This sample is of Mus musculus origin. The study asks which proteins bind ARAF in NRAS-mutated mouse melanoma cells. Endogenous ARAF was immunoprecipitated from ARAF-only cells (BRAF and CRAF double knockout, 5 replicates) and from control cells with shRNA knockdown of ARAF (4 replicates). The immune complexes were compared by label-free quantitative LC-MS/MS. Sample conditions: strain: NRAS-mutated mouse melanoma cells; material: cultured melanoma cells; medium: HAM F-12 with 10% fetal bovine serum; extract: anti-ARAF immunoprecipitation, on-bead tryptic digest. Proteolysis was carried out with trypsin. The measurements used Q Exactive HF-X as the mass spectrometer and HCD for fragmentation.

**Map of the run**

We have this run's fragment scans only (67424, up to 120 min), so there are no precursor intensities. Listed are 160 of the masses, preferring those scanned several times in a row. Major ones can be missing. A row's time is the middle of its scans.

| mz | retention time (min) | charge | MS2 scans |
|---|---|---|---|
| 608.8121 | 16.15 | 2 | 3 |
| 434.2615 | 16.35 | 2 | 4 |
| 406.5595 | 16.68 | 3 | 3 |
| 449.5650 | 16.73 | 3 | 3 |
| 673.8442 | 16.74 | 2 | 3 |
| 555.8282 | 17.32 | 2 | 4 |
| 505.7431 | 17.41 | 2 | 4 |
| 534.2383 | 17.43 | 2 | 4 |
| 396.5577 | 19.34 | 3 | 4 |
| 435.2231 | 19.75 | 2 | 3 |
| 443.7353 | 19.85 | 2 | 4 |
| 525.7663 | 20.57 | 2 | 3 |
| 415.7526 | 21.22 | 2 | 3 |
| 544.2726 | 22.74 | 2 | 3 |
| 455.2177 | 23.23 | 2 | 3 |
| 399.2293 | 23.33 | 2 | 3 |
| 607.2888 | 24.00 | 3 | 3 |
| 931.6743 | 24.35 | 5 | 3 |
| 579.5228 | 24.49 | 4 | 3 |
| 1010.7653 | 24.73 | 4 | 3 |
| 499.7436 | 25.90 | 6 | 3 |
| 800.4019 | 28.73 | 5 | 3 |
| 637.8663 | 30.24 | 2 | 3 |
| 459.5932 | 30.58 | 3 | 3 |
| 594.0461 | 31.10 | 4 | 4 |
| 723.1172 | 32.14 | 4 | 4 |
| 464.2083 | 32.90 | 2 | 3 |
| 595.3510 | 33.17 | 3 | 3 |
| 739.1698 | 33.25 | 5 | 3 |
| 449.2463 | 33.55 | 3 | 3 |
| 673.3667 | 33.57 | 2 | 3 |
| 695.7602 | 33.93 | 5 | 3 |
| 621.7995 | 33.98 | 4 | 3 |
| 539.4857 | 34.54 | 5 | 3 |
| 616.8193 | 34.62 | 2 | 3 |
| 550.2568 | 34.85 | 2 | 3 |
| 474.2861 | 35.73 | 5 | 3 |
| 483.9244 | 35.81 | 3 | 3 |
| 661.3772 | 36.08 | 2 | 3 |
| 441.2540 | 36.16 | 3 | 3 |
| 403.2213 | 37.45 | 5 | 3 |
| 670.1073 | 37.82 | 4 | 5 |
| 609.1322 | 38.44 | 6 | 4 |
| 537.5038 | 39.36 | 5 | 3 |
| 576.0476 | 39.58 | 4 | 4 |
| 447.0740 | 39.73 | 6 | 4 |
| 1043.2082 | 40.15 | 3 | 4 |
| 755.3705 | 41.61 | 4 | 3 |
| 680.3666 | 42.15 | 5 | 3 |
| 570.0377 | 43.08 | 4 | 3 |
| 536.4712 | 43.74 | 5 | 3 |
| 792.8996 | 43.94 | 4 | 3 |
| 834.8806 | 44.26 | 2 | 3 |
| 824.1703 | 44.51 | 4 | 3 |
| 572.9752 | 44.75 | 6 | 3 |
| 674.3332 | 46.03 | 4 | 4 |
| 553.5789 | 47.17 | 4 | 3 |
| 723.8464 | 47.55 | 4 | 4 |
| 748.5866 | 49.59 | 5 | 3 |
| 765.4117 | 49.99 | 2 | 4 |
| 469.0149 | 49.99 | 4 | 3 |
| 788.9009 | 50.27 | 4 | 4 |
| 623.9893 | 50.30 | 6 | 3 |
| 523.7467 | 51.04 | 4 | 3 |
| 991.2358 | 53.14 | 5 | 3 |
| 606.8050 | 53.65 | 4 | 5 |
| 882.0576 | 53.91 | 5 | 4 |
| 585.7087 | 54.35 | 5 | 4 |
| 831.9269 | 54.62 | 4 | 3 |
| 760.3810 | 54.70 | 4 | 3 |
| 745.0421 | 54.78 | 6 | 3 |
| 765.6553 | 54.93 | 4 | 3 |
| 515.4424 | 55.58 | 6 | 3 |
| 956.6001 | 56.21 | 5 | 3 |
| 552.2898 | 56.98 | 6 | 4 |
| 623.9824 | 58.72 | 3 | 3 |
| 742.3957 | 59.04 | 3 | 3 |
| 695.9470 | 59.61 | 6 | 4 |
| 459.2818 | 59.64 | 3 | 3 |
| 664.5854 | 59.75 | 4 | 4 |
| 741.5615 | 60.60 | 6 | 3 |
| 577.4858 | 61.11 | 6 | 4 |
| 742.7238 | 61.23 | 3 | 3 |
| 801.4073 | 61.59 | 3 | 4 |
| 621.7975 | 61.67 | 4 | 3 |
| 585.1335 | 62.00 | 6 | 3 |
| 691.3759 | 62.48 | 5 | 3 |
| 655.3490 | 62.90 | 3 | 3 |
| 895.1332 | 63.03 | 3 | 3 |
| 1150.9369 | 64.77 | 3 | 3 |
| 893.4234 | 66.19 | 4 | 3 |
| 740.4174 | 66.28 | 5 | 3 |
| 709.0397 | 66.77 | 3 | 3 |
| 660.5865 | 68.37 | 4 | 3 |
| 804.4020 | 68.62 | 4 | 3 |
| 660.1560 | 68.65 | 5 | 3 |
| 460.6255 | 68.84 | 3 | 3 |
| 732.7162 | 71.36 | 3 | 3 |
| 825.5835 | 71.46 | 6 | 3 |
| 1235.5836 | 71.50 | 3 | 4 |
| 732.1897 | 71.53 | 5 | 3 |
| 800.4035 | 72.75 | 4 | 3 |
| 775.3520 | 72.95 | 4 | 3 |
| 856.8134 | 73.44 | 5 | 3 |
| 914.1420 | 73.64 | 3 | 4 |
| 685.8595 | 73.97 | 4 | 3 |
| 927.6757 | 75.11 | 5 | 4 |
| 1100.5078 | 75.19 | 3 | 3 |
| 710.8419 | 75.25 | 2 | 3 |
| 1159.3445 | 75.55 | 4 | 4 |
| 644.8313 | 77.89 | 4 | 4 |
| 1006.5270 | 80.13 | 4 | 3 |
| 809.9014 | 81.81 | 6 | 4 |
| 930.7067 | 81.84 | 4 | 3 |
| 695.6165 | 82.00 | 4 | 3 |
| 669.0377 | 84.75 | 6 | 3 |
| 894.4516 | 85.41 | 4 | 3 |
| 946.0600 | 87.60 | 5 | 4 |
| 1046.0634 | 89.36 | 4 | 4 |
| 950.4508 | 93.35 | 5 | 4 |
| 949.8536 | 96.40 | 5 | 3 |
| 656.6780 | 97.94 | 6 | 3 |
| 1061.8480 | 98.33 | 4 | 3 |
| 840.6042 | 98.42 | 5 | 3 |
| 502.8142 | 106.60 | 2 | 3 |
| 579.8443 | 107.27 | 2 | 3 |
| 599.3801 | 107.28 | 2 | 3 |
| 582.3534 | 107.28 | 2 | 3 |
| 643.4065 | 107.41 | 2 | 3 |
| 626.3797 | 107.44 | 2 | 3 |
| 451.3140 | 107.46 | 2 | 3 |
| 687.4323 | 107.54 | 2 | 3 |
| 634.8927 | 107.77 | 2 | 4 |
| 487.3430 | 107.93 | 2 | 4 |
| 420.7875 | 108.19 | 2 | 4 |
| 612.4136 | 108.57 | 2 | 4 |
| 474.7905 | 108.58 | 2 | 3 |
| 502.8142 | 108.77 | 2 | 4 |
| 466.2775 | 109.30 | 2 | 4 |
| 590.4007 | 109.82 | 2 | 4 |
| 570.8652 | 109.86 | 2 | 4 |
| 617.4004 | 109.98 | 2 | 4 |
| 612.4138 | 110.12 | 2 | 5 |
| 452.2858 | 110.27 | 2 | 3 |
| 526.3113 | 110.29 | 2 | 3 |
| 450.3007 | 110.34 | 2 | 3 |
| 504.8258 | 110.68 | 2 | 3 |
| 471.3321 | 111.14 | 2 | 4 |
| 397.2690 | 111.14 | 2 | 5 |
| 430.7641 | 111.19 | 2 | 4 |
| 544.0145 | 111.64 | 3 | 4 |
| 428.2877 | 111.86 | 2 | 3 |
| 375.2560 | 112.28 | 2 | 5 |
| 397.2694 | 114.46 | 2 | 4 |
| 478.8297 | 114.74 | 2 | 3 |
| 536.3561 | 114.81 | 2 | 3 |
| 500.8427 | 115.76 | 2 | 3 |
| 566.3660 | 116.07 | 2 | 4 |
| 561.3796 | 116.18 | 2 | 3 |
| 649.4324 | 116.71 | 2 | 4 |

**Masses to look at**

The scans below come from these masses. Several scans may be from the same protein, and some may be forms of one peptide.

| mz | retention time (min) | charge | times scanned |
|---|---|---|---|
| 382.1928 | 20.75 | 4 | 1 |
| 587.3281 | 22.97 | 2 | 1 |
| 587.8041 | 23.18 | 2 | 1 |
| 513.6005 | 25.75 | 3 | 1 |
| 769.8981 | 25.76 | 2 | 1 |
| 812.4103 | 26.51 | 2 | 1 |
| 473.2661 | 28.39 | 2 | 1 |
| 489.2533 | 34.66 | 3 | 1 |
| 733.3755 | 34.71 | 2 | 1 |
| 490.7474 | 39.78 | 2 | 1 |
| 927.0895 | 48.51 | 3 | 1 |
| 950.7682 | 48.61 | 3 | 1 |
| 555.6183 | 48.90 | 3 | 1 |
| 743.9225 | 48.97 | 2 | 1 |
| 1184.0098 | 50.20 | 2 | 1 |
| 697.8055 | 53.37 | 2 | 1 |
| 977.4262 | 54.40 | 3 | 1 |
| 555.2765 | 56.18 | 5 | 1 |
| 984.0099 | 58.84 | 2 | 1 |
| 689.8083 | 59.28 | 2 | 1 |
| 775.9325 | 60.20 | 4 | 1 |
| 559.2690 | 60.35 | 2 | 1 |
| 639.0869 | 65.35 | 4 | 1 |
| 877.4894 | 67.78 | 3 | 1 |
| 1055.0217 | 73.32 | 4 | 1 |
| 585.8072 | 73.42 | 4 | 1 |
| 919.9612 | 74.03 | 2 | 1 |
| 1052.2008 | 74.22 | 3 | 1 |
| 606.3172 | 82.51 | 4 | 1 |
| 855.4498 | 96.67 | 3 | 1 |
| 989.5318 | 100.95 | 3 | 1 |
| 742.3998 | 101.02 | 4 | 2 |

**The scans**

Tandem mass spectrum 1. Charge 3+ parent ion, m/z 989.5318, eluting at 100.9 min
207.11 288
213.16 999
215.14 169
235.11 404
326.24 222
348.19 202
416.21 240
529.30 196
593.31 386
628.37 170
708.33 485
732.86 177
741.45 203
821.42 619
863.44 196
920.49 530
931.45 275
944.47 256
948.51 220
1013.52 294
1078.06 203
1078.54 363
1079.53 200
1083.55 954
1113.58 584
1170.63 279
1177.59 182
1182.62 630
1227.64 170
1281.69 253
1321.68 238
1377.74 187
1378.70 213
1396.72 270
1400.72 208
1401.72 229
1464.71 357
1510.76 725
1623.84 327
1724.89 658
Peak assignments:
y5 593.31
y6 +D 708.33
y7 +I 821.42
y8 +V 920.49
y9 +Y 1083.55
y10 +V 1182.62
y11 +V 1281.69
y12 +D 1396.72
y13 +N 1510.76
y14 +I 1623.84
y15 +T 1724.89
y18++ +TSI 1013.52
y19++ +E 1078.06
y20++ +A 1113.58
b2 +VI 213.16
b3 +L 326.24
b6 +STN 628.37
b7 +I 741.45
y12-H2O 1378.70
b26-H2O++ 1401.72
internal IT 215.14
internal LSTN 416.21
Candidates, best first:
- VILSTNIAETSITINDVVYVIDSCKQK [0.99]
Probably co-isolated: IGYNPDTVAFVPISGWNGDNMLEPSANM(+15.99)PWFKGWK/4 at m/z 989.47, with b9 931.45, y7 948.51, b11 1177.59, y12 1464.71

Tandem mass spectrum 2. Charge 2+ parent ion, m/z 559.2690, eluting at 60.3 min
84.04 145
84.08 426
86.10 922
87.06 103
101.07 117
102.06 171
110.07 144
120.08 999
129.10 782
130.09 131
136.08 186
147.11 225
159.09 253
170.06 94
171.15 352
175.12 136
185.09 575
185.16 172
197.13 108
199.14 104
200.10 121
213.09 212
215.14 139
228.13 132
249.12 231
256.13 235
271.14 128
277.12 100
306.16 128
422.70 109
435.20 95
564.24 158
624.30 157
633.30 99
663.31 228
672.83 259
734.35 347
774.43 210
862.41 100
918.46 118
Peak assignments:
y1 +R 175.12
y2 +M 306.16
y3 +E 435.20
y4 +E 564.24
y5 +V 663.31
y6 +A 734.35
y7 +Q 862.41
b2 +(+42.01)-AA 185.09
b3 +A 256.13
y7-H2O++ 422.70
a3 228.13
internal AAQ 271.14
imm(E-H2O) 84.04
imm(Q) 101.07
imm(E) 102.06
Candidates, best first:
- (+42.01)-AAAQAVEEMR [0.99]

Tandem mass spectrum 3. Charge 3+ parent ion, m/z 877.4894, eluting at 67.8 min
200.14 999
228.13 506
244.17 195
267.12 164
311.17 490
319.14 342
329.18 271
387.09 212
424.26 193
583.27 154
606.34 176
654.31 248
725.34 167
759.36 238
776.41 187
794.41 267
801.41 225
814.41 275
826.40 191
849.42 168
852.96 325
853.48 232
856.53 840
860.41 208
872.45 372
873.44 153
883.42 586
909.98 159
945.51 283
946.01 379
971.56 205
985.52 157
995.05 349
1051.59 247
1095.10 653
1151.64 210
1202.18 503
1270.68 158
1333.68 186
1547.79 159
Peak assignments:
y8 856.53
y9 +D 971.56
y12 +EAV 1270.68
y16++ 852.96
y17++ +N 909.98
y18++ +A 945.51
y19++ +V 995.05
y20++ +L 1051.59
y21++ +S 1095.10
y22++ +L 1151.64
y23++ +T 1202.18
b2 +NI 228.13
b3 +T 329.18
b3-H2O 311.17
b4-H2O 424.26
a2 200.14
y18++ isotope 946.01
Candidates, best first:
- NITLSLVANPSHLEAVDPVVQGKTK [0.90]

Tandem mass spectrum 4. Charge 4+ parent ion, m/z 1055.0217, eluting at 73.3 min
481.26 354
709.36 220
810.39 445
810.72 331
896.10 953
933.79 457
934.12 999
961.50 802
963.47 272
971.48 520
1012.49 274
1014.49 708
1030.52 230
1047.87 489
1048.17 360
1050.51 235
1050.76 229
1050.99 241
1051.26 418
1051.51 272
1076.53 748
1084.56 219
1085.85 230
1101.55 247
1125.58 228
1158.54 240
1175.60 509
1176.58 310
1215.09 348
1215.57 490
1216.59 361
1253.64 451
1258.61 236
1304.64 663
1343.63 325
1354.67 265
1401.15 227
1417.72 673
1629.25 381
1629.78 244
Peak assignments: no assignments
Candidates, best first: not identified

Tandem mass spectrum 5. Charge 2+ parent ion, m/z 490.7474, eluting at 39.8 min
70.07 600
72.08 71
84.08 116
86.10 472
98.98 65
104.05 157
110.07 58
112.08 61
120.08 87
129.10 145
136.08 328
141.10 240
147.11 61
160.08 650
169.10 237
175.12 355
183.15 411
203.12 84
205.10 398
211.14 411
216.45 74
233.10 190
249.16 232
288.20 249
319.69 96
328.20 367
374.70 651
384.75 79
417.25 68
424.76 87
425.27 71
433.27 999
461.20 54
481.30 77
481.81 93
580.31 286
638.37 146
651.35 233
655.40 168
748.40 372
Peak assignments:
y1 +R 175.12
y2 +I 288.20
y3 +E 417.25
y4 +Y 580.31
y5 +A 651.35
y6 +P 748.40
y6++ 374.70
b2 +MT 233.10
a2 205.10
internal PA-CO 141.10
internal PA 169.10
internal PAYE 461.20
imm(P) 70.07
imm(L/I) 86.10
imm(M) 104.05
imm(Y) 136.08
Candidates, best first:
- MTPAYEIR [0.99]

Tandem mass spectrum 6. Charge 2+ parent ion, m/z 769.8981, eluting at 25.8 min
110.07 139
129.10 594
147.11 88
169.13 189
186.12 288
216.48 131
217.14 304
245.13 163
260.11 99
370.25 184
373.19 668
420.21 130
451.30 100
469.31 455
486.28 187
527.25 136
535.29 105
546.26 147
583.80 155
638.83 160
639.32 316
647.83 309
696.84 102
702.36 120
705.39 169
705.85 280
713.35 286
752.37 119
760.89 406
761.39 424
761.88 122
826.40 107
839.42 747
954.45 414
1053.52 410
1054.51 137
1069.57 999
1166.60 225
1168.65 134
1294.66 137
Peak assignments:
y1 +K 147.11
y8 546.26
y9 +R 702.36
y10 +H 839.42
y10++ 420.21
y11 +D 954.45
y12 +V 1053.52
y13 +L 1166.60
y13++ 583.80
y14 +Q 1294.66
y14++ 647.83
y15++ +M 713.35
b2 +LM 245.13
b3 +Q 373.19
b4 +L 486.28
b15++ 696.84
y1-H2O 129.10
y2-H2O 186.12
y14-H2O++ 638.83
y14-NH3++ 639.32
a2 217.14
parent-H2O++ 760.89
parent-NH3++ 761.39
internal MQ 260.11
imm(H) 110.07
Candidates, best first:
- LMQLVDHRGGGGGGGK [0.99]

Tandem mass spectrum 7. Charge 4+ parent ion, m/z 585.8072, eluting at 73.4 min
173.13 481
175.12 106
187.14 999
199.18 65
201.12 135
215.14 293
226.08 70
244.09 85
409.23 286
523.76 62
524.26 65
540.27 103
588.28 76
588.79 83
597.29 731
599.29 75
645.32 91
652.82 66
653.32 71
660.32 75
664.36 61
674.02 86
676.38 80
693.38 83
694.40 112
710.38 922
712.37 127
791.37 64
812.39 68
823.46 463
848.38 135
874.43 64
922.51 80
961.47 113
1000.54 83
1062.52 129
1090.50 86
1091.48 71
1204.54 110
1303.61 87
Peak assignments:
y1 +R 175.12
y3 +PH 409.23
y4 +M 540.27
y5 +G 597.29
y6 +L 710.38
y7 +I 823.46
b2 +TI 215.14
b10 1062.52
b12++ +IE 652.82
a2 187.14
internal EN-H2O 226.08
internal EN 244.09
Candidates, best first:
- TIIDKSSEMGIENVILGMPHR [0.99]

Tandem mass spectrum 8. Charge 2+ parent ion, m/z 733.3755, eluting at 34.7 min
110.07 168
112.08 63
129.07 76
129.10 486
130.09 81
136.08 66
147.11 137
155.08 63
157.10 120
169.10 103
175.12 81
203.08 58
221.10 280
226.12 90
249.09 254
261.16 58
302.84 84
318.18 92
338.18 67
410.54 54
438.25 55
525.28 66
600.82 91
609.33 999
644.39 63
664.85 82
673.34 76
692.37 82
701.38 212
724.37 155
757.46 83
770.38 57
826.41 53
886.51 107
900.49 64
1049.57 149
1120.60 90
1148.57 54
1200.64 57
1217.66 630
Peak assignments:
y1 +K 147.11
y2 +N 261.16
y3 +G 318.18
y6 +RAV 644.39
y7 +I 757.46
y8 +E 886.51
y9 +Y 1049.57
y9++ 525.28
y10 +A 1120.60
y11 +P 1217.66
y11++ 609.33
b2 +M(+15.99)T 249.09
b10 1148.57
y1-H2O 129.10
y1-NH3 130.09
y11-NH3 1200.64
y11-NH3++ 600.82
a2 221.10
parent-CH4SO++ 701.38
parent-H2O++ 724.37
internal VG 157.10
internal PA 169.10
imm(Y) 136.08
Candidates, best first:
- M(+15.99)TPAYEIRAVGNK [0.99]

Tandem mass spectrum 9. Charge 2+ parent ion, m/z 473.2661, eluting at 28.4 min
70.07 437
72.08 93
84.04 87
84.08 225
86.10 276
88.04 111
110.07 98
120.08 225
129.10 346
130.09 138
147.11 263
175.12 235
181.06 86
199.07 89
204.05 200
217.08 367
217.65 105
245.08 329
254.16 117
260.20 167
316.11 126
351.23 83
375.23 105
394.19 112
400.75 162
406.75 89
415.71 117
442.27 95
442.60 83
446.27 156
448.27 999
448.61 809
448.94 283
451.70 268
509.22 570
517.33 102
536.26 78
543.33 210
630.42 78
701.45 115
Peak assignments:
y1 +K 147.11
y2 +L 260.20
y4 +KE 517.33
y5 +L 630.42
y6 +A 701.45
y6++ 351.23
b2 +DE 245.08
b3 +A 316.11
y1-H2O 129.10
y1-NH3 130.09
y7-H2O++ 406.75
a1 88.04
a2 217.08
internal EALK 442.27
imm(E-H2O) 84.04
imm(K-NH3) 84.08
imm(L/I) 86.10
Candidates, best first:
- DEALKELK [0.99]

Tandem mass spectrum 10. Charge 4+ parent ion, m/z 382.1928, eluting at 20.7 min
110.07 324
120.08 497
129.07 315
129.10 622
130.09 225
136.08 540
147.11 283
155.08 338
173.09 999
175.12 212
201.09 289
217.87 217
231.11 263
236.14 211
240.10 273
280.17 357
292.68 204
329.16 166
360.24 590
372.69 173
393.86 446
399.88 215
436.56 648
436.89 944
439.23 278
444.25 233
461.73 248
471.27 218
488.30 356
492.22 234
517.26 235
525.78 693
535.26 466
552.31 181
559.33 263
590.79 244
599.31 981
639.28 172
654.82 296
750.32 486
Peak assignments:
y1 +K 147.11
y3 +GR 360.24
y4 +Q 488.30
y5 +A 559.33
y5++ 280.17
y8++ +RGD 444.25
y9++ +Y 525.78
y10++ +F 599.31
y10+++ 399.88
b2 +AE 201.09
b5 +QFY 639.28
y1-H2O 129.10
y1-NH3 130.09
y4-NH3 471.27
y4-NH3++ 236.14
y9-NH3++ 517.26
y10-NH3++ 590.79
y11-NH3++ 654.82
a2 173.09
internal RGD 329.16
internal YRGD 492.22
imm(F) 120.08
imm(Y) 136.08
Candidates, best first:
- AEQFYRGDAQGRK [0.99]

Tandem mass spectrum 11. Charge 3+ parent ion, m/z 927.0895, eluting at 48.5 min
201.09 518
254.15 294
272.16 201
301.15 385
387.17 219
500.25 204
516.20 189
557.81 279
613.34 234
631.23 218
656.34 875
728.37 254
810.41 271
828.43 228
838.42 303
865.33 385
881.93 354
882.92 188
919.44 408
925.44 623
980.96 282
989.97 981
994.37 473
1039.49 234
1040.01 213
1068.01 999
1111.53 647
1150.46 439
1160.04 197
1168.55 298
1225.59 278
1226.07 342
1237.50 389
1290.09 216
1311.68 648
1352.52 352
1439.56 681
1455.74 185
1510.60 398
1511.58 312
Peak assignments:
y12 1311.68
y12++ 656.34
y14 +GS 1455.74
y14++ 728.37
y16++ +GY 838.42
y17++ +S 881.93
y18++ +S 925.44
y19++ +E 989.97
y20++ +V 1039.49
y21++ +G 1068.01
y22++ +S 1111.53
y23++ +N 1168.55
y25++ +EN 1290.09
b2 +AE 201.09
y19-H2O++ 980.96
y23-NH3++ 1160.04
Candidates, best first:
- AEENNSGVESSGYGSPGPTWDRGANLK [0.90]

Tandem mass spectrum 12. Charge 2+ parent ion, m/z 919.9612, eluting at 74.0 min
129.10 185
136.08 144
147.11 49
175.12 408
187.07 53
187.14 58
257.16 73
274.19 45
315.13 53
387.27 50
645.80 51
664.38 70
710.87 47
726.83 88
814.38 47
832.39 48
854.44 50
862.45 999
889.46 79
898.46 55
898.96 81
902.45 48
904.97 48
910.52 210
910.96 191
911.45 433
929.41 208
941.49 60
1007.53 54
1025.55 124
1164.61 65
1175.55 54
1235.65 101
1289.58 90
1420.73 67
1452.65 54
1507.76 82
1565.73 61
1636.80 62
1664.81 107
Peak assignments:
y1 +R 175.12
y2 +V 274.19
y3 +L 387.27
y5 +NY 664.38
y7 +FV 910.52
y8 +D 1025.55
y15++ 862.45
b2 +DA 187.07
b3 +Q 315.13
b8 814.38
b9 +D 929.41
b11 +FV 1175.55
b12 +N 1289.58
b13 +Y 1452.65
b13++ 726.83
b14 +L 1565.73
b15 +V 1664.81
y2-NH3 257.16
y8-H2O 1007.53
y9-NH3 1164.61
y10-NH3 1235.65
y12-NH3 1420.73
y12-NH3++ 710.87
y13-NH3 1507.76
a15 1636.80
parent-H2O++ 910.96
parent-NH3++ 911.45
imm(Y) 136.08
Candidates, best first:
- DAQSNAARDFVNYLVR [0.99]

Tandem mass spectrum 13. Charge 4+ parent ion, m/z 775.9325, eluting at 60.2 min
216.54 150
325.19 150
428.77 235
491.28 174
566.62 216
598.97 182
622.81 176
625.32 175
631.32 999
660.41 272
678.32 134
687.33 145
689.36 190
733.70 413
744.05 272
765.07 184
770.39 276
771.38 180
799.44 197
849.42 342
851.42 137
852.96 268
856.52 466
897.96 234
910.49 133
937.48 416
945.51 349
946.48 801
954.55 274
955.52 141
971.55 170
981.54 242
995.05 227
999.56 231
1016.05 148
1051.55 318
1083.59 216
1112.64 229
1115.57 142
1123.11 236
Against scan 3, this peptide measures about 470.25 Da heavier. Recurring here: scan 3's y8, y9, y16++, y18++ and y19++. Moved by the same mass: that scan's b3 to 799.44 (b7 here).
Peak assignments:
y6 660.41
y8 +PV 856.52
y8++ 428.77
y9 +D 971.55
y16++ 852.96
y18++ +AN 945.51
y19++ +V 995.05
b7 799.44
b9 +LS 999.56
b10 +L 1112.64
b19++ 1016.05
b21++ +VD 1123.11
b9-H2O 981.54
b9-H2O++ 491.28
Candidates, best first:
- VTNRNITLSLVANPSHLEAVDPVVQGKTK [0.90]

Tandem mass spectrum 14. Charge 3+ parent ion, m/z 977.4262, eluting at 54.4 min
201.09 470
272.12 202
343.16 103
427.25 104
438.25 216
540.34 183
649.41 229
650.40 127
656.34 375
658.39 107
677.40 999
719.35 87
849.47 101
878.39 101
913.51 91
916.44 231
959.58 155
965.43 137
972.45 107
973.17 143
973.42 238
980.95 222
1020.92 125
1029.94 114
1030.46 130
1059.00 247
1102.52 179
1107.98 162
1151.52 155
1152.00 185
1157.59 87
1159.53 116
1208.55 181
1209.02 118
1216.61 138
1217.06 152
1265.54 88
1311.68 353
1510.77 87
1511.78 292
Peak assignments:
y6 658.39
y10 1157.59
y12 +PG 1311.68
y12++ 656.34
y16++ 878.39
y18++ +SS 965.43
y19++ +E 1029.94
y21++ +GV 1107.98
y22++ +S 1151.52
y23++ +N 1208.55
y24++ +N 1265.54
b2 +AE 201.09
b3 +A 272.12
y14-H3PO4++ 719.35
y18-H3PO4++ 916.44
y19-H3PO4++ 980.95
y19-H2O++ 1020.92
y21-H3PO4++ 1059.00
y22-H3PO4++ 1102.52
y23-H3PO4++ 1159.53
Candidates, best first:
- AEAENNSGVESSGYGS(+79.97)PGPTWDRGANLK [0.85]

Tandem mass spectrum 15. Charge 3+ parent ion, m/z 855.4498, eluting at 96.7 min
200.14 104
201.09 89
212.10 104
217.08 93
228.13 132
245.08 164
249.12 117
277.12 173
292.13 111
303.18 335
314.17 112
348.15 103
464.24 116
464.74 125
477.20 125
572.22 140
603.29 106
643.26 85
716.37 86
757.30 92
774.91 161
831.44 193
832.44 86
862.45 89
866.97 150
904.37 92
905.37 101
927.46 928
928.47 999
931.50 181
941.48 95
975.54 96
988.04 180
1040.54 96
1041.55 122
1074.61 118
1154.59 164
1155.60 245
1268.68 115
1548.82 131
Peak assignments:
y9 862.45
y10 +I 975.54
y11 +V 1074.61
y16 1548.82
y16++ 774.91
y18++ +AI 866.97
y19++ +E 931.50
y20++ +L 988.04
b2 +FE 277.12
b3 +A 348.15
b4 +E 477.20
a2 249.12
internal AEI 314.17
Candidates, best first:
- FEAEILEAISSNSVVIIRGATGCGK [0.90]

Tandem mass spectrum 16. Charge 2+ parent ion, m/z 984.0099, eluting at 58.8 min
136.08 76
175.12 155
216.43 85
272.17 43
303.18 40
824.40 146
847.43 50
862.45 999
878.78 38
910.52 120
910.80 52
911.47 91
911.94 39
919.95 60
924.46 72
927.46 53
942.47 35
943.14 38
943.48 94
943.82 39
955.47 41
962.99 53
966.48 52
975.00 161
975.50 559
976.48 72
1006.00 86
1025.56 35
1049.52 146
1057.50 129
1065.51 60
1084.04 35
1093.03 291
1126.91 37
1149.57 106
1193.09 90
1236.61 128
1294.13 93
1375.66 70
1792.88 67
Relative to scan 12, the neutral mass is about 128.10 Da heavier. The peaks in common include scan 12's y1, y7, y8 and y15++. Moved by the same mass: that scan's b8 to 942.47 (b9 here), b9 to 1057.50 (b10 here), b15 to 1792.88 (b16 here).
Peak assignments:
y1 +R 175.12
y7 910.52
y8 +D 1025.56
y15++ 862.45
y16++ +D 919.95
b9 942.47
b10 +D 1057.50
b15++ 847.43
b16 +V 1792.88
b9-H2O 924.46
parent-H2O++ 975.00
parent-NH3++ 975.50
imm(Y) 136.08
Candidates, best first:
- KDAQSNAARDFVNYLVR [0.90]

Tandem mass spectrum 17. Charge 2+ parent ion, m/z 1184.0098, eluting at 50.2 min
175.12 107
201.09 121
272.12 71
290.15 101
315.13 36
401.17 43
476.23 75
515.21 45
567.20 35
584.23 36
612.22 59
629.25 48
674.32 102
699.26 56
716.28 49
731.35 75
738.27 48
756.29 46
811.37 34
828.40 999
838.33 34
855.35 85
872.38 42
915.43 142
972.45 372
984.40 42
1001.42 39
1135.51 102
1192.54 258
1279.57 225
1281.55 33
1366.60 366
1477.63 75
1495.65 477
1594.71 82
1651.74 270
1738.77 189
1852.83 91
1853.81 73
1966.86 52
Peak assignments:
y1 +R 175.12
y2 +D 290.15
y3 +W 476.23
y5 +PT 674.32
y6 +G 731.35
y7 +P 828.40
y8 +S 915.43
y9 +G 972.45
y10 +Y 1135.51
y11 +G 1192.54
y12 +S 1279.57
y13 +S 1366.60
y14 +E 1495.65
y15 +V 1594.71
y16 +G 1651.74
y17 +S 1738.77
y19 +NN 1966.86
b2 +AE 201.09
b3 +A 272.12
b4 +E 401.17
b5 +N 515.21
b6 +N 629.25
b7 +S 716.28
b9 +GV 872.38
b10 +E 1001.42
y7-NH3 811.37
y14-H2O 1477.63
b6-NH3 612.22
b7-NH3 699.26
b9-NH3 855.35
internal AEN 315.13
Candidates, best first:
- AEAENNSGVESSGYGSPGPTWDR [0.99]

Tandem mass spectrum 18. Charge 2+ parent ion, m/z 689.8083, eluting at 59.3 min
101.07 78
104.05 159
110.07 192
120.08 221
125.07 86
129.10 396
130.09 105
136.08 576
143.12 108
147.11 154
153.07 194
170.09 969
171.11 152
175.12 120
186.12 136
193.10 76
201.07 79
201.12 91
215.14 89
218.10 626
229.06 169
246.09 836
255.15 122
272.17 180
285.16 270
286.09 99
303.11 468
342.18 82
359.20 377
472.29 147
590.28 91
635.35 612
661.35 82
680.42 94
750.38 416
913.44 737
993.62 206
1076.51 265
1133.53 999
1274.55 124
Peak assignments:
y1 +R 175.12
y2 +P 272.17
y3 +S 359.20
y4 +I 472.29
y5 +Y 635.35
y6 +D 750.38
y7 +Y 913.44
y8 +Y 1076.51
y9 +G 1133.53
b2 +NM 246.09
b3 +G 303.11
y2-NH3 255.15
y3-NH3 342.18
b2-NH3 229.06
b3-NH3 286.09
a2 218.10
internal IS 201.12
imm(M) 104.05
imm(Y) 136.08
Candidates, best first:
- NMGYYDYISPR [0.99]

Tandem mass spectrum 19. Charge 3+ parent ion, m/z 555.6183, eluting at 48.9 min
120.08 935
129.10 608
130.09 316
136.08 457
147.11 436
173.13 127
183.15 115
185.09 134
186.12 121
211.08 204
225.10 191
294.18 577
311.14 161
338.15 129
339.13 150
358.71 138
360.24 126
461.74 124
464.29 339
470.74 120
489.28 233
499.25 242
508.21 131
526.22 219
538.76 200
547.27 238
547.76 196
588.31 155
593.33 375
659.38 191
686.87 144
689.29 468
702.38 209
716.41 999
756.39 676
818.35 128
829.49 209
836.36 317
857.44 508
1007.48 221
Peak assignments:
y1 +K 147.11
y3 +GR 360.24
y4 +E 489.28
y6 +GL 659.38
y7 +G 716.41
y7++ 358.71
y8 +L 829.49
b2 +SH 225.10
b5 +DSV 526.22
b6 +Y 689.29
b7 +F 836.36
y1-H2O 129.10
y1-NH3 130.09
b5-H2O 508.21
b7-H2O 818.35
imm(F) 120.08
imm(Y) 136.08
Candidates, best first:
- SHDSVYFLGGLEGRK [0.99]

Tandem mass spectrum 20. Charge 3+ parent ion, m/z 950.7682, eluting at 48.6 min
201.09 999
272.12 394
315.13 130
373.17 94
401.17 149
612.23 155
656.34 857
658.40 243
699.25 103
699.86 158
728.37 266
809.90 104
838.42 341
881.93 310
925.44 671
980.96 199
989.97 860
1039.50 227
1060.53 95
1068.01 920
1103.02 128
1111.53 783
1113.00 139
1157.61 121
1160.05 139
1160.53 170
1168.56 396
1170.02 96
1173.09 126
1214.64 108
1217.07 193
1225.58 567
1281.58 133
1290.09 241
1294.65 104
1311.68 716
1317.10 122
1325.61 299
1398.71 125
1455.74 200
Against scan 14, the neutral mass is about 79.97 Da lighter. Recurring here: that scan's b2, b3, y6, y10, y12 and y12++. Moved by the same mass, divided by the ion's charge: scan 14's y16++ to 838.42, y18++ to 925.44, y19++ to 989.97, y21++ to 1068.01, y22++ to 1111.53.
Peak assignments:
y6 658.40
y10 1157.61
y12 +PG 1311.68
y12++ 656.34
y13 +S 1398.71
y13++ 699.86
y14 +G 1455.74
y14++ 728.37
y15++ +Y 809.90
y16++ +G 838.42
y17++ +S 881.93
y18++ +S 925.44
y19++ +E 989.97
y20++ +V 1039.50
y21++ +G 1068.01
y22++ +S 1111.53
y23++ +N 1168.56
y24++ +N 1225.58
y25++ +E 1290.09
y26++ +A 1325.61
b2 +AE 201.09
b3 +A 272.12
b4 +E 401.17
y12-NH3 1294.65
y19-H2O++ 980.96
y22-NH3++ 1103.02
y23-NH3++ 1160.05
y24-NH3++ 1217.07
y25-NH3++ 1281.58
y26-NH3++ 1317.10
b6-NH3 612.23
b7-NH3 699.25
a4 373.17
internal AEN 315.13
Candidates, best first:
- AEAENNSGVESSGYGSPGPTWDRGANLK [0.99]

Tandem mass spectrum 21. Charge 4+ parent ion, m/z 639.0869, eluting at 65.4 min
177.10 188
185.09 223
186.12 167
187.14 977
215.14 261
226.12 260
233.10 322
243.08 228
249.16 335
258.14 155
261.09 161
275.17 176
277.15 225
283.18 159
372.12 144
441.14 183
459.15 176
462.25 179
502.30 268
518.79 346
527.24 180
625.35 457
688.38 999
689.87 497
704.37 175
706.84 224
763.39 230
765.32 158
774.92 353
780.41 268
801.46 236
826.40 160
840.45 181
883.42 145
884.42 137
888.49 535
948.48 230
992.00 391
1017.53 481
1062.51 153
Peak assignments:
y8++ 462.25
y9++ +I 518.79
y11++ +NV 625.35
y12++ +E 689.87
y14++ +GI 774.92
y15++ +M 840.45
y17++ +SE 948.48
y18++ +S 992.00
y19+++ +K 704.37
y21+++ +ID 780.41
b2 +TI 215.14
b10 1062.51
a2 187.14
Candidates, best first:
- TIIDKSSEMGIENVILGMPHRGR [0.99]
Probably co-isolated: EMESIWNLQK/2 at m/z 639.31, with b2 261.09, y2 275.17, y4 502.30, y5 688.38, y6 801.46, y7 888.49, y8 1017.53

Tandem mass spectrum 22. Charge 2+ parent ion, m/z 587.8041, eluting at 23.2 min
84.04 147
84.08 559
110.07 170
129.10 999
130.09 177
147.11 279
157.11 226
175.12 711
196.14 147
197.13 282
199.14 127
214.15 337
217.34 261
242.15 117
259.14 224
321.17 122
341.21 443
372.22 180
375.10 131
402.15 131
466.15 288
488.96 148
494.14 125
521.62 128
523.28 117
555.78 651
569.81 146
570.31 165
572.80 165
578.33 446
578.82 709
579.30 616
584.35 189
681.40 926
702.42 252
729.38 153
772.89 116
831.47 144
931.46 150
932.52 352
Peak assignments:
y1 +R 175.12
y9 931.46
y1-H2O 157.11
y7-H2O 729.38
parent-NH3++ 579.30
Candidates, best first:
- RSPSPMGTSVR [0.60]

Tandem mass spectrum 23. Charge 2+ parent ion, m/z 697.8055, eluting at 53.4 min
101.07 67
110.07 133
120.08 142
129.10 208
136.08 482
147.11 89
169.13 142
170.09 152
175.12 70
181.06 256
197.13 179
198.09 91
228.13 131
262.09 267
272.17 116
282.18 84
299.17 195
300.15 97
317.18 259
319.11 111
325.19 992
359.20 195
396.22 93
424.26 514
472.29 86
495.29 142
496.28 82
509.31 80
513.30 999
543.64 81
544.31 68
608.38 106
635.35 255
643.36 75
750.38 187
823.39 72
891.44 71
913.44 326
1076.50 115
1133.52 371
Relative to scan 18, this peptide measures about 15.99 Da heavier. The peaks in common include scan 18's y2, y3, y4, y5, y6, y7, y8 and y9. Moved by the same mass: that scan's b2 to 262.09, b3 to 319.11.
Peak assignments:
y1 +R 175.12
y2 +P 272.17
y3 +S 359.20
y4 +I 472.29
y5 +Y 635.35
y6 +D 750.38
y7 +Y 913.44
y8 +Y 1076.50
y9 +G 1133.52
b2 +NM(+15.99) 262.09
b3 +G 319.11
b2-CH4SO 198.09
imm(Y) 136.08
Candidates, best first:
- NM(+15.99)GYYDYISPR [0.99]

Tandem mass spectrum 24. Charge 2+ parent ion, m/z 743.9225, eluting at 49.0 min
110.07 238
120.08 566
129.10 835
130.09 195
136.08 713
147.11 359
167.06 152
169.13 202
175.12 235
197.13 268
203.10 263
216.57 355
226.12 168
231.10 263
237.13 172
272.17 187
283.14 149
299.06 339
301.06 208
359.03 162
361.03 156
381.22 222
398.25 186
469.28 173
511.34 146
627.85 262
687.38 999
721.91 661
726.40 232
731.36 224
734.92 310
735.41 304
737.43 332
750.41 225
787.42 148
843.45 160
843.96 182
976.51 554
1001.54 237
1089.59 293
Peak assignments:
y6 750.41
y8 +PE 976.51
y9 +L 1089.59
y11++ +QR 687.38
b3 +LQR 398.25
b4 +L 511.34
b6 +PE 737.43
b8 +YT 1001.54
b10++ +PR 627.85
y4-NH3 469.28
b3-NH3 381.22
parent-H2O++ 734.92
parent-NH3++ 735.41
imm(Y) 136.08
Candidates, best first:
- LQRLPEYTPRTL [0.99]

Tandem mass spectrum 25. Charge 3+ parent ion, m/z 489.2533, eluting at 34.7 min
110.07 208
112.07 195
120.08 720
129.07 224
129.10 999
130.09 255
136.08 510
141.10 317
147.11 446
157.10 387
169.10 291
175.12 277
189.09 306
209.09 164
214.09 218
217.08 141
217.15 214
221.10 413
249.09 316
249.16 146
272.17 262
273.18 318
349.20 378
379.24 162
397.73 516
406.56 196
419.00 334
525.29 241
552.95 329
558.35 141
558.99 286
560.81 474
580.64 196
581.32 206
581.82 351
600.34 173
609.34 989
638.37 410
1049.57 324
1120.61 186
The same neutral mass as scan 8, in a different charge state and at about the same time. Shared peaks include that scan's b2, y1, y9, y9++, y10 and y11++.
Peak assignments:
y1 +K 147.11
y7++ 379.24
y9 +YE 1049.57
y9++ 525.29
y10 +A 1120.61
y10++ 560.81
y11++ +P 609.34
y11+++ 406.56
b2 +M(+15.99)T 249.09
y1-H2O 129.10
y1-NH3 130.09
a2 221.10
imm(Y) 136.08
Candidates, best first:
- M(+15.99)TPAYEIRAVGNK [0.90]

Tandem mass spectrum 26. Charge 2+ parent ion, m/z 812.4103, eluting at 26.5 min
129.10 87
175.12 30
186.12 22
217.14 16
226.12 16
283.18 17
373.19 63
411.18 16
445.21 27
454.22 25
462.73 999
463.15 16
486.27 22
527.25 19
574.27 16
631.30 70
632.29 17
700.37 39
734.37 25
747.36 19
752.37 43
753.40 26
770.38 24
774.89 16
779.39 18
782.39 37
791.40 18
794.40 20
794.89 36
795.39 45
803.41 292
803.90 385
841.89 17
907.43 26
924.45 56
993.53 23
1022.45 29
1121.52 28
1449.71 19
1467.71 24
Peak assignments:
y1 +R 175.12
y8 574.27
y9 +G 631.30
y11 +HR 924.45
y11++ 462.73
b3 +LMQ 373.19
b4 +L 486.27
b6 +VD 700.37
b8 +HR 993.53
b16 1449.71
y10-NH3 770.38
y11-NH3 907.43
y11-NH3++ 454.22
y12-NH3 1022.45
y13-NH3 1121.52
y16-NH3++ 747.36
a2 217.14
parent-H2O++ 803.41
parent-NH3++ 803.90
Candidates, best first:
- LMQLVDHRGGGGGGGGR [0.90]

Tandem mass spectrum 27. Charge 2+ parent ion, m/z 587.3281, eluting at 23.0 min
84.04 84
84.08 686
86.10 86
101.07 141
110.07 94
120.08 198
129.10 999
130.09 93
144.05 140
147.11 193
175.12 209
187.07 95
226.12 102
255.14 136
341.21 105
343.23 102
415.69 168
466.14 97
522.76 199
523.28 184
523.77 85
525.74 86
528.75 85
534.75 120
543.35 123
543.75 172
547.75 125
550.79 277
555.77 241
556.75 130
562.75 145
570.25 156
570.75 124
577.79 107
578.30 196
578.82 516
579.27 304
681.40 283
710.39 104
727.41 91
Peak assignments:
y1 +R 175.12
y6 727.41
y9++ +FGN 523.28
y6-NH3 710.39
parent-NH3++ 578.82
imm(E-H2O) 84.04
imm(K-NH3) 84.08
imm(L/I) 86.10
imm(F) 120.08
Candidates, best first:
- KFGNPGERLR [0.90]

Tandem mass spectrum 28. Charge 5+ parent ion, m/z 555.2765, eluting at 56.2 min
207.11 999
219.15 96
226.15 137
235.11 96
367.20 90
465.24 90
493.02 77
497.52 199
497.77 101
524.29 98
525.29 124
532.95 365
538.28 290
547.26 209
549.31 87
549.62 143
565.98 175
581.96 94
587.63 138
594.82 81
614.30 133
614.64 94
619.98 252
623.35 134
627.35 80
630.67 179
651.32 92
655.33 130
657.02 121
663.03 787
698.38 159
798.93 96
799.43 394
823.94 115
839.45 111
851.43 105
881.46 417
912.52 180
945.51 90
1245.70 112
Peak assignments: no assignments
Candidates, best first: no peptide assigned
Seems to contain ions of: SFPKDDASKPVHLTAFLGYK/4 at m/z 556.05, with b2 235.11, y3 367.20, y5 627.35, y6 698.38, y7 799.43, y8 912.52, y11 1245.70

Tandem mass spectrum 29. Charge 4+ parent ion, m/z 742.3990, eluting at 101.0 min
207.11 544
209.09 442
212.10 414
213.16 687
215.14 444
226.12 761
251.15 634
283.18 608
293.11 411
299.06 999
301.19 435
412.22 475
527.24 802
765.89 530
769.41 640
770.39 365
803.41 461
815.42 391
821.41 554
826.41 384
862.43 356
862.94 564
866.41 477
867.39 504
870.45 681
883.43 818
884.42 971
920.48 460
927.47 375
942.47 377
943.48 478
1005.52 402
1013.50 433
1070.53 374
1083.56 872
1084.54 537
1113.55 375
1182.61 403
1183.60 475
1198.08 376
Same neutral mass as scan 1, at another charge and at about the same time. Recurring here: that scan's b2, y7, y8, y9 and y10.
Peak assignments:
y7 821.41
y8 +V 920.48
y9 +Y 1083.56
y10 +V 1182.61
y15++ 862.94
y20++ 1113.55
b2 +VI 213.16
y7-H2O 803.41
Candidates, best first:
- VILSTNIAETSITINDVVYVIDSCKQK [0.90]

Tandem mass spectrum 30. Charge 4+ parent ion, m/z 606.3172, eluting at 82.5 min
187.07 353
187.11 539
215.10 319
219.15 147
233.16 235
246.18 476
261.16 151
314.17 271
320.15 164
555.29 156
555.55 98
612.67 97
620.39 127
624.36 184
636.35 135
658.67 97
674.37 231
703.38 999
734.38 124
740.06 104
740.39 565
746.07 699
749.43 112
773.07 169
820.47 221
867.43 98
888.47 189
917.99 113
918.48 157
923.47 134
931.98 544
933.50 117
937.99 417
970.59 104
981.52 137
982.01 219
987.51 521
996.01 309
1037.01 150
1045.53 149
Peak assignments:
y2 +VK 246.18
y8 970.59
y10++ +NY 624.36
y15+++ 612.67
y16+++ +A 636.35
y17+++ +N 674.37
y18+++ +S 703.38
y19+++ +Q 746.07
b2 +DA 187.07
Candidates, best first:
- DAQSNAARDFVNYLVRINEVK [0.90]

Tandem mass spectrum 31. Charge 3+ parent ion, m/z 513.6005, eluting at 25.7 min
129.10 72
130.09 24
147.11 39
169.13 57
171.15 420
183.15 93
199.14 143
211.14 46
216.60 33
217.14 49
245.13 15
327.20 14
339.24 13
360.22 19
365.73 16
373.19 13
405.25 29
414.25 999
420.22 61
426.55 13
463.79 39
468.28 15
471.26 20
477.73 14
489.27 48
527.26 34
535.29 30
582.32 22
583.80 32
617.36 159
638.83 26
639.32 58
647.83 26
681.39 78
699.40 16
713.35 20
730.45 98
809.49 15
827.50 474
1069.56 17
Same neutral mass as scan 6, in a different charge state and at about the same time. Recurring here: that scan's b2, b3, y1, y10++, y13++, y14++ and y15++.
Peak assignments:
y1 +K 147.11
y10++ 420.22
y11++ +D 477.73
y12++ +V 527.26
y13++ +L 583.80
y14++ +Q 647.83
y15++ +M 713.35
b2 +LM 245.13
b3 +Q 373.19
y1-H2O 129.10
y1-NH3 130.09
y14-H2O++ 638.83
y14-NH3++ 639.32
a2 217.14
Candidates, best first:
- LMQLVDHRGGGGGGGK [0.90]

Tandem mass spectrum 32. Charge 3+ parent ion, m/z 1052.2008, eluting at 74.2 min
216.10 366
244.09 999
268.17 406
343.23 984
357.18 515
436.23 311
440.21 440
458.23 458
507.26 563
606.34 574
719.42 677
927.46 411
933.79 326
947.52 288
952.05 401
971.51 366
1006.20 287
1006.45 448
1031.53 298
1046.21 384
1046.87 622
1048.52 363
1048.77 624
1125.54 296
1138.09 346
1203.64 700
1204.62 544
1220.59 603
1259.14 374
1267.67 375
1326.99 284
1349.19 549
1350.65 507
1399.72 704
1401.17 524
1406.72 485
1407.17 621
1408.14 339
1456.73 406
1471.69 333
Peak assignments:
y3 +PVK 343.23
y16++ 952.05
y19++ +EQD 1138.09
y20++ +M 1203.64
y21++ +Q 1267.67
y22++ +Y 1349.19
y23++ +T 1399.72
b2 +NE 244.09
b3 +L 357.18
b4 +T 458.23
y21-NH3++ 1259.14
b4-H2O 440.21
b20-NH3++ 1220.59
a2 216.10
parent-H2O+++ 1046.21
Candidates, best first:
- NELTYQMEQDHNLQSVLQERELLPVK [0.90]

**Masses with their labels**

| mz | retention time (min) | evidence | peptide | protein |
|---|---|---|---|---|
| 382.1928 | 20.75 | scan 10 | AEQFYRGDAQGRK | Ogdhl |
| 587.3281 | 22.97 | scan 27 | KFGNPGERLR | Ddx17 |
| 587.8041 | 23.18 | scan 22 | RSPSPMGTSVR (uncertain) | Phldb2, if the peptide is right |
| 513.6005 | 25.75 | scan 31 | LMQLVDHRGGGGGGGK | a variant or close relative of Ddx17 |
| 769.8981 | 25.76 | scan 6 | LMQLVDHRGGGGGGGK | a variant or close relative of Ddx17 |
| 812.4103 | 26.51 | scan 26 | LMQLVDHRGGGGGGGGR | Ddx17 |
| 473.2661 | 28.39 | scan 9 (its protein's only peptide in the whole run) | DEALKELK | Amotl1 (rests on one peptide) |
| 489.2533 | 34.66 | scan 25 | M(+15.99)TPAYEIRAVGNK | Dhx9 |
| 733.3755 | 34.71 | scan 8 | M(+15.99)TPAYEIRAVGNK | Dhx9 |
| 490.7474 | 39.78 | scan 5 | MTPAYEIR | Dhx9 |
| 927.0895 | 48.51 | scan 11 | AEENNSGVESSGYGSPGPTWDRGANLK | Dhx9 |
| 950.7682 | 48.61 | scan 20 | AEAENNSGVESSGYGSPGPTWDRGANLK | a variant or close relative of Dhx9 |
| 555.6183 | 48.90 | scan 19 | SHDSVYFLGGLEGRK | Phldb2 |
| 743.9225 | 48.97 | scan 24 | LQRLPEYTPRTL | Rcc2 |
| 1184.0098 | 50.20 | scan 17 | AEAENNSGVESSGYGSPGPTWDR | a variant or close relative of Dhx9 |
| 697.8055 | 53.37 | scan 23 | NM(+15.99)GYYDYISPR | Ogdhl |
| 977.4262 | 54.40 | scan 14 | AEAENNSGVESSGYGS(+79.97)PGPTWDRGANLK | a variant or close relative of Dhx9 |
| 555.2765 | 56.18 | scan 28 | unlabelled | - |
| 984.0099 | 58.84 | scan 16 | KDAQSNAARDFVNYLVR | Dhx9 |
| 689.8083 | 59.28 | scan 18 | NMGYYDYISPR | Ogdhl |
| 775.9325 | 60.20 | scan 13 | VTNRNITLSLVANPSHLEAVDPVVQGKTK | Ogdhl |
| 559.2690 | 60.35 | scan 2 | (+42.01)-AAAQAVEEMR | Polr1c |
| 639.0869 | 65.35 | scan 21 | TIIDKSSEMGIENVILGMPHRGR | Ogdhl |
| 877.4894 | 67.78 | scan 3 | NITLSLVANPSHLEAVDPVVQGKTK | Ogdhl |
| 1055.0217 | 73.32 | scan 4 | unlabelled | - |
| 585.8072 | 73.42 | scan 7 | TIIDKSSEMGIENVILGMPHR | Ogdhl |
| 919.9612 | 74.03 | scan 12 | DAQSNAARDFVNYLVR | Dhx9 |
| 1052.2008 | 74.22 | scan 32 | NELTYQMEQDHNLQSVLQERELLPVK | Dhx9 |
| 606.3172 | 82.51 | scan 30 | DAQSNAARDFVNYLVRINEVK | Dhx9 |
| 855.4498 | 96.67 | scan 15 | FEAEILEAISSNSVVIIRGATGCGK | Dhx9 |
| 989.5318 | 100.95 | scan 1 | VILSTNIAETSITINDVVYVIDSCKQK | Dhx9 |
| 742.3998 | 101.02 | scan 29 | VILSTNIAETSITINDVVYVIDSCKQK | Dhx9 |

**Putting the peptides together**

- Scans 1, 5, 8, 11, 12, 14, 15, 16, 17, 20, 25, 29, 30 and 32: 11 peptides of ATP-dependent RNA helicase A (Dhx9, O70133) or of its close relatives.
- Scans 3, 7, 10, 13, 18, 21 and 23: 6 peptides of 2-oxoglutarate dehydrogenase-like, mitochondrial (Ogdhl, B2RXT3). These scans cover residues 279-301, 348-389 and 948-958 of its 1010 residues.
- Scans 6, 26, 27 and 31: 3 peptides of Probable ATP-dependent RNA helicase DDX17 (Ddx17, Q501J6) or of its close relatives.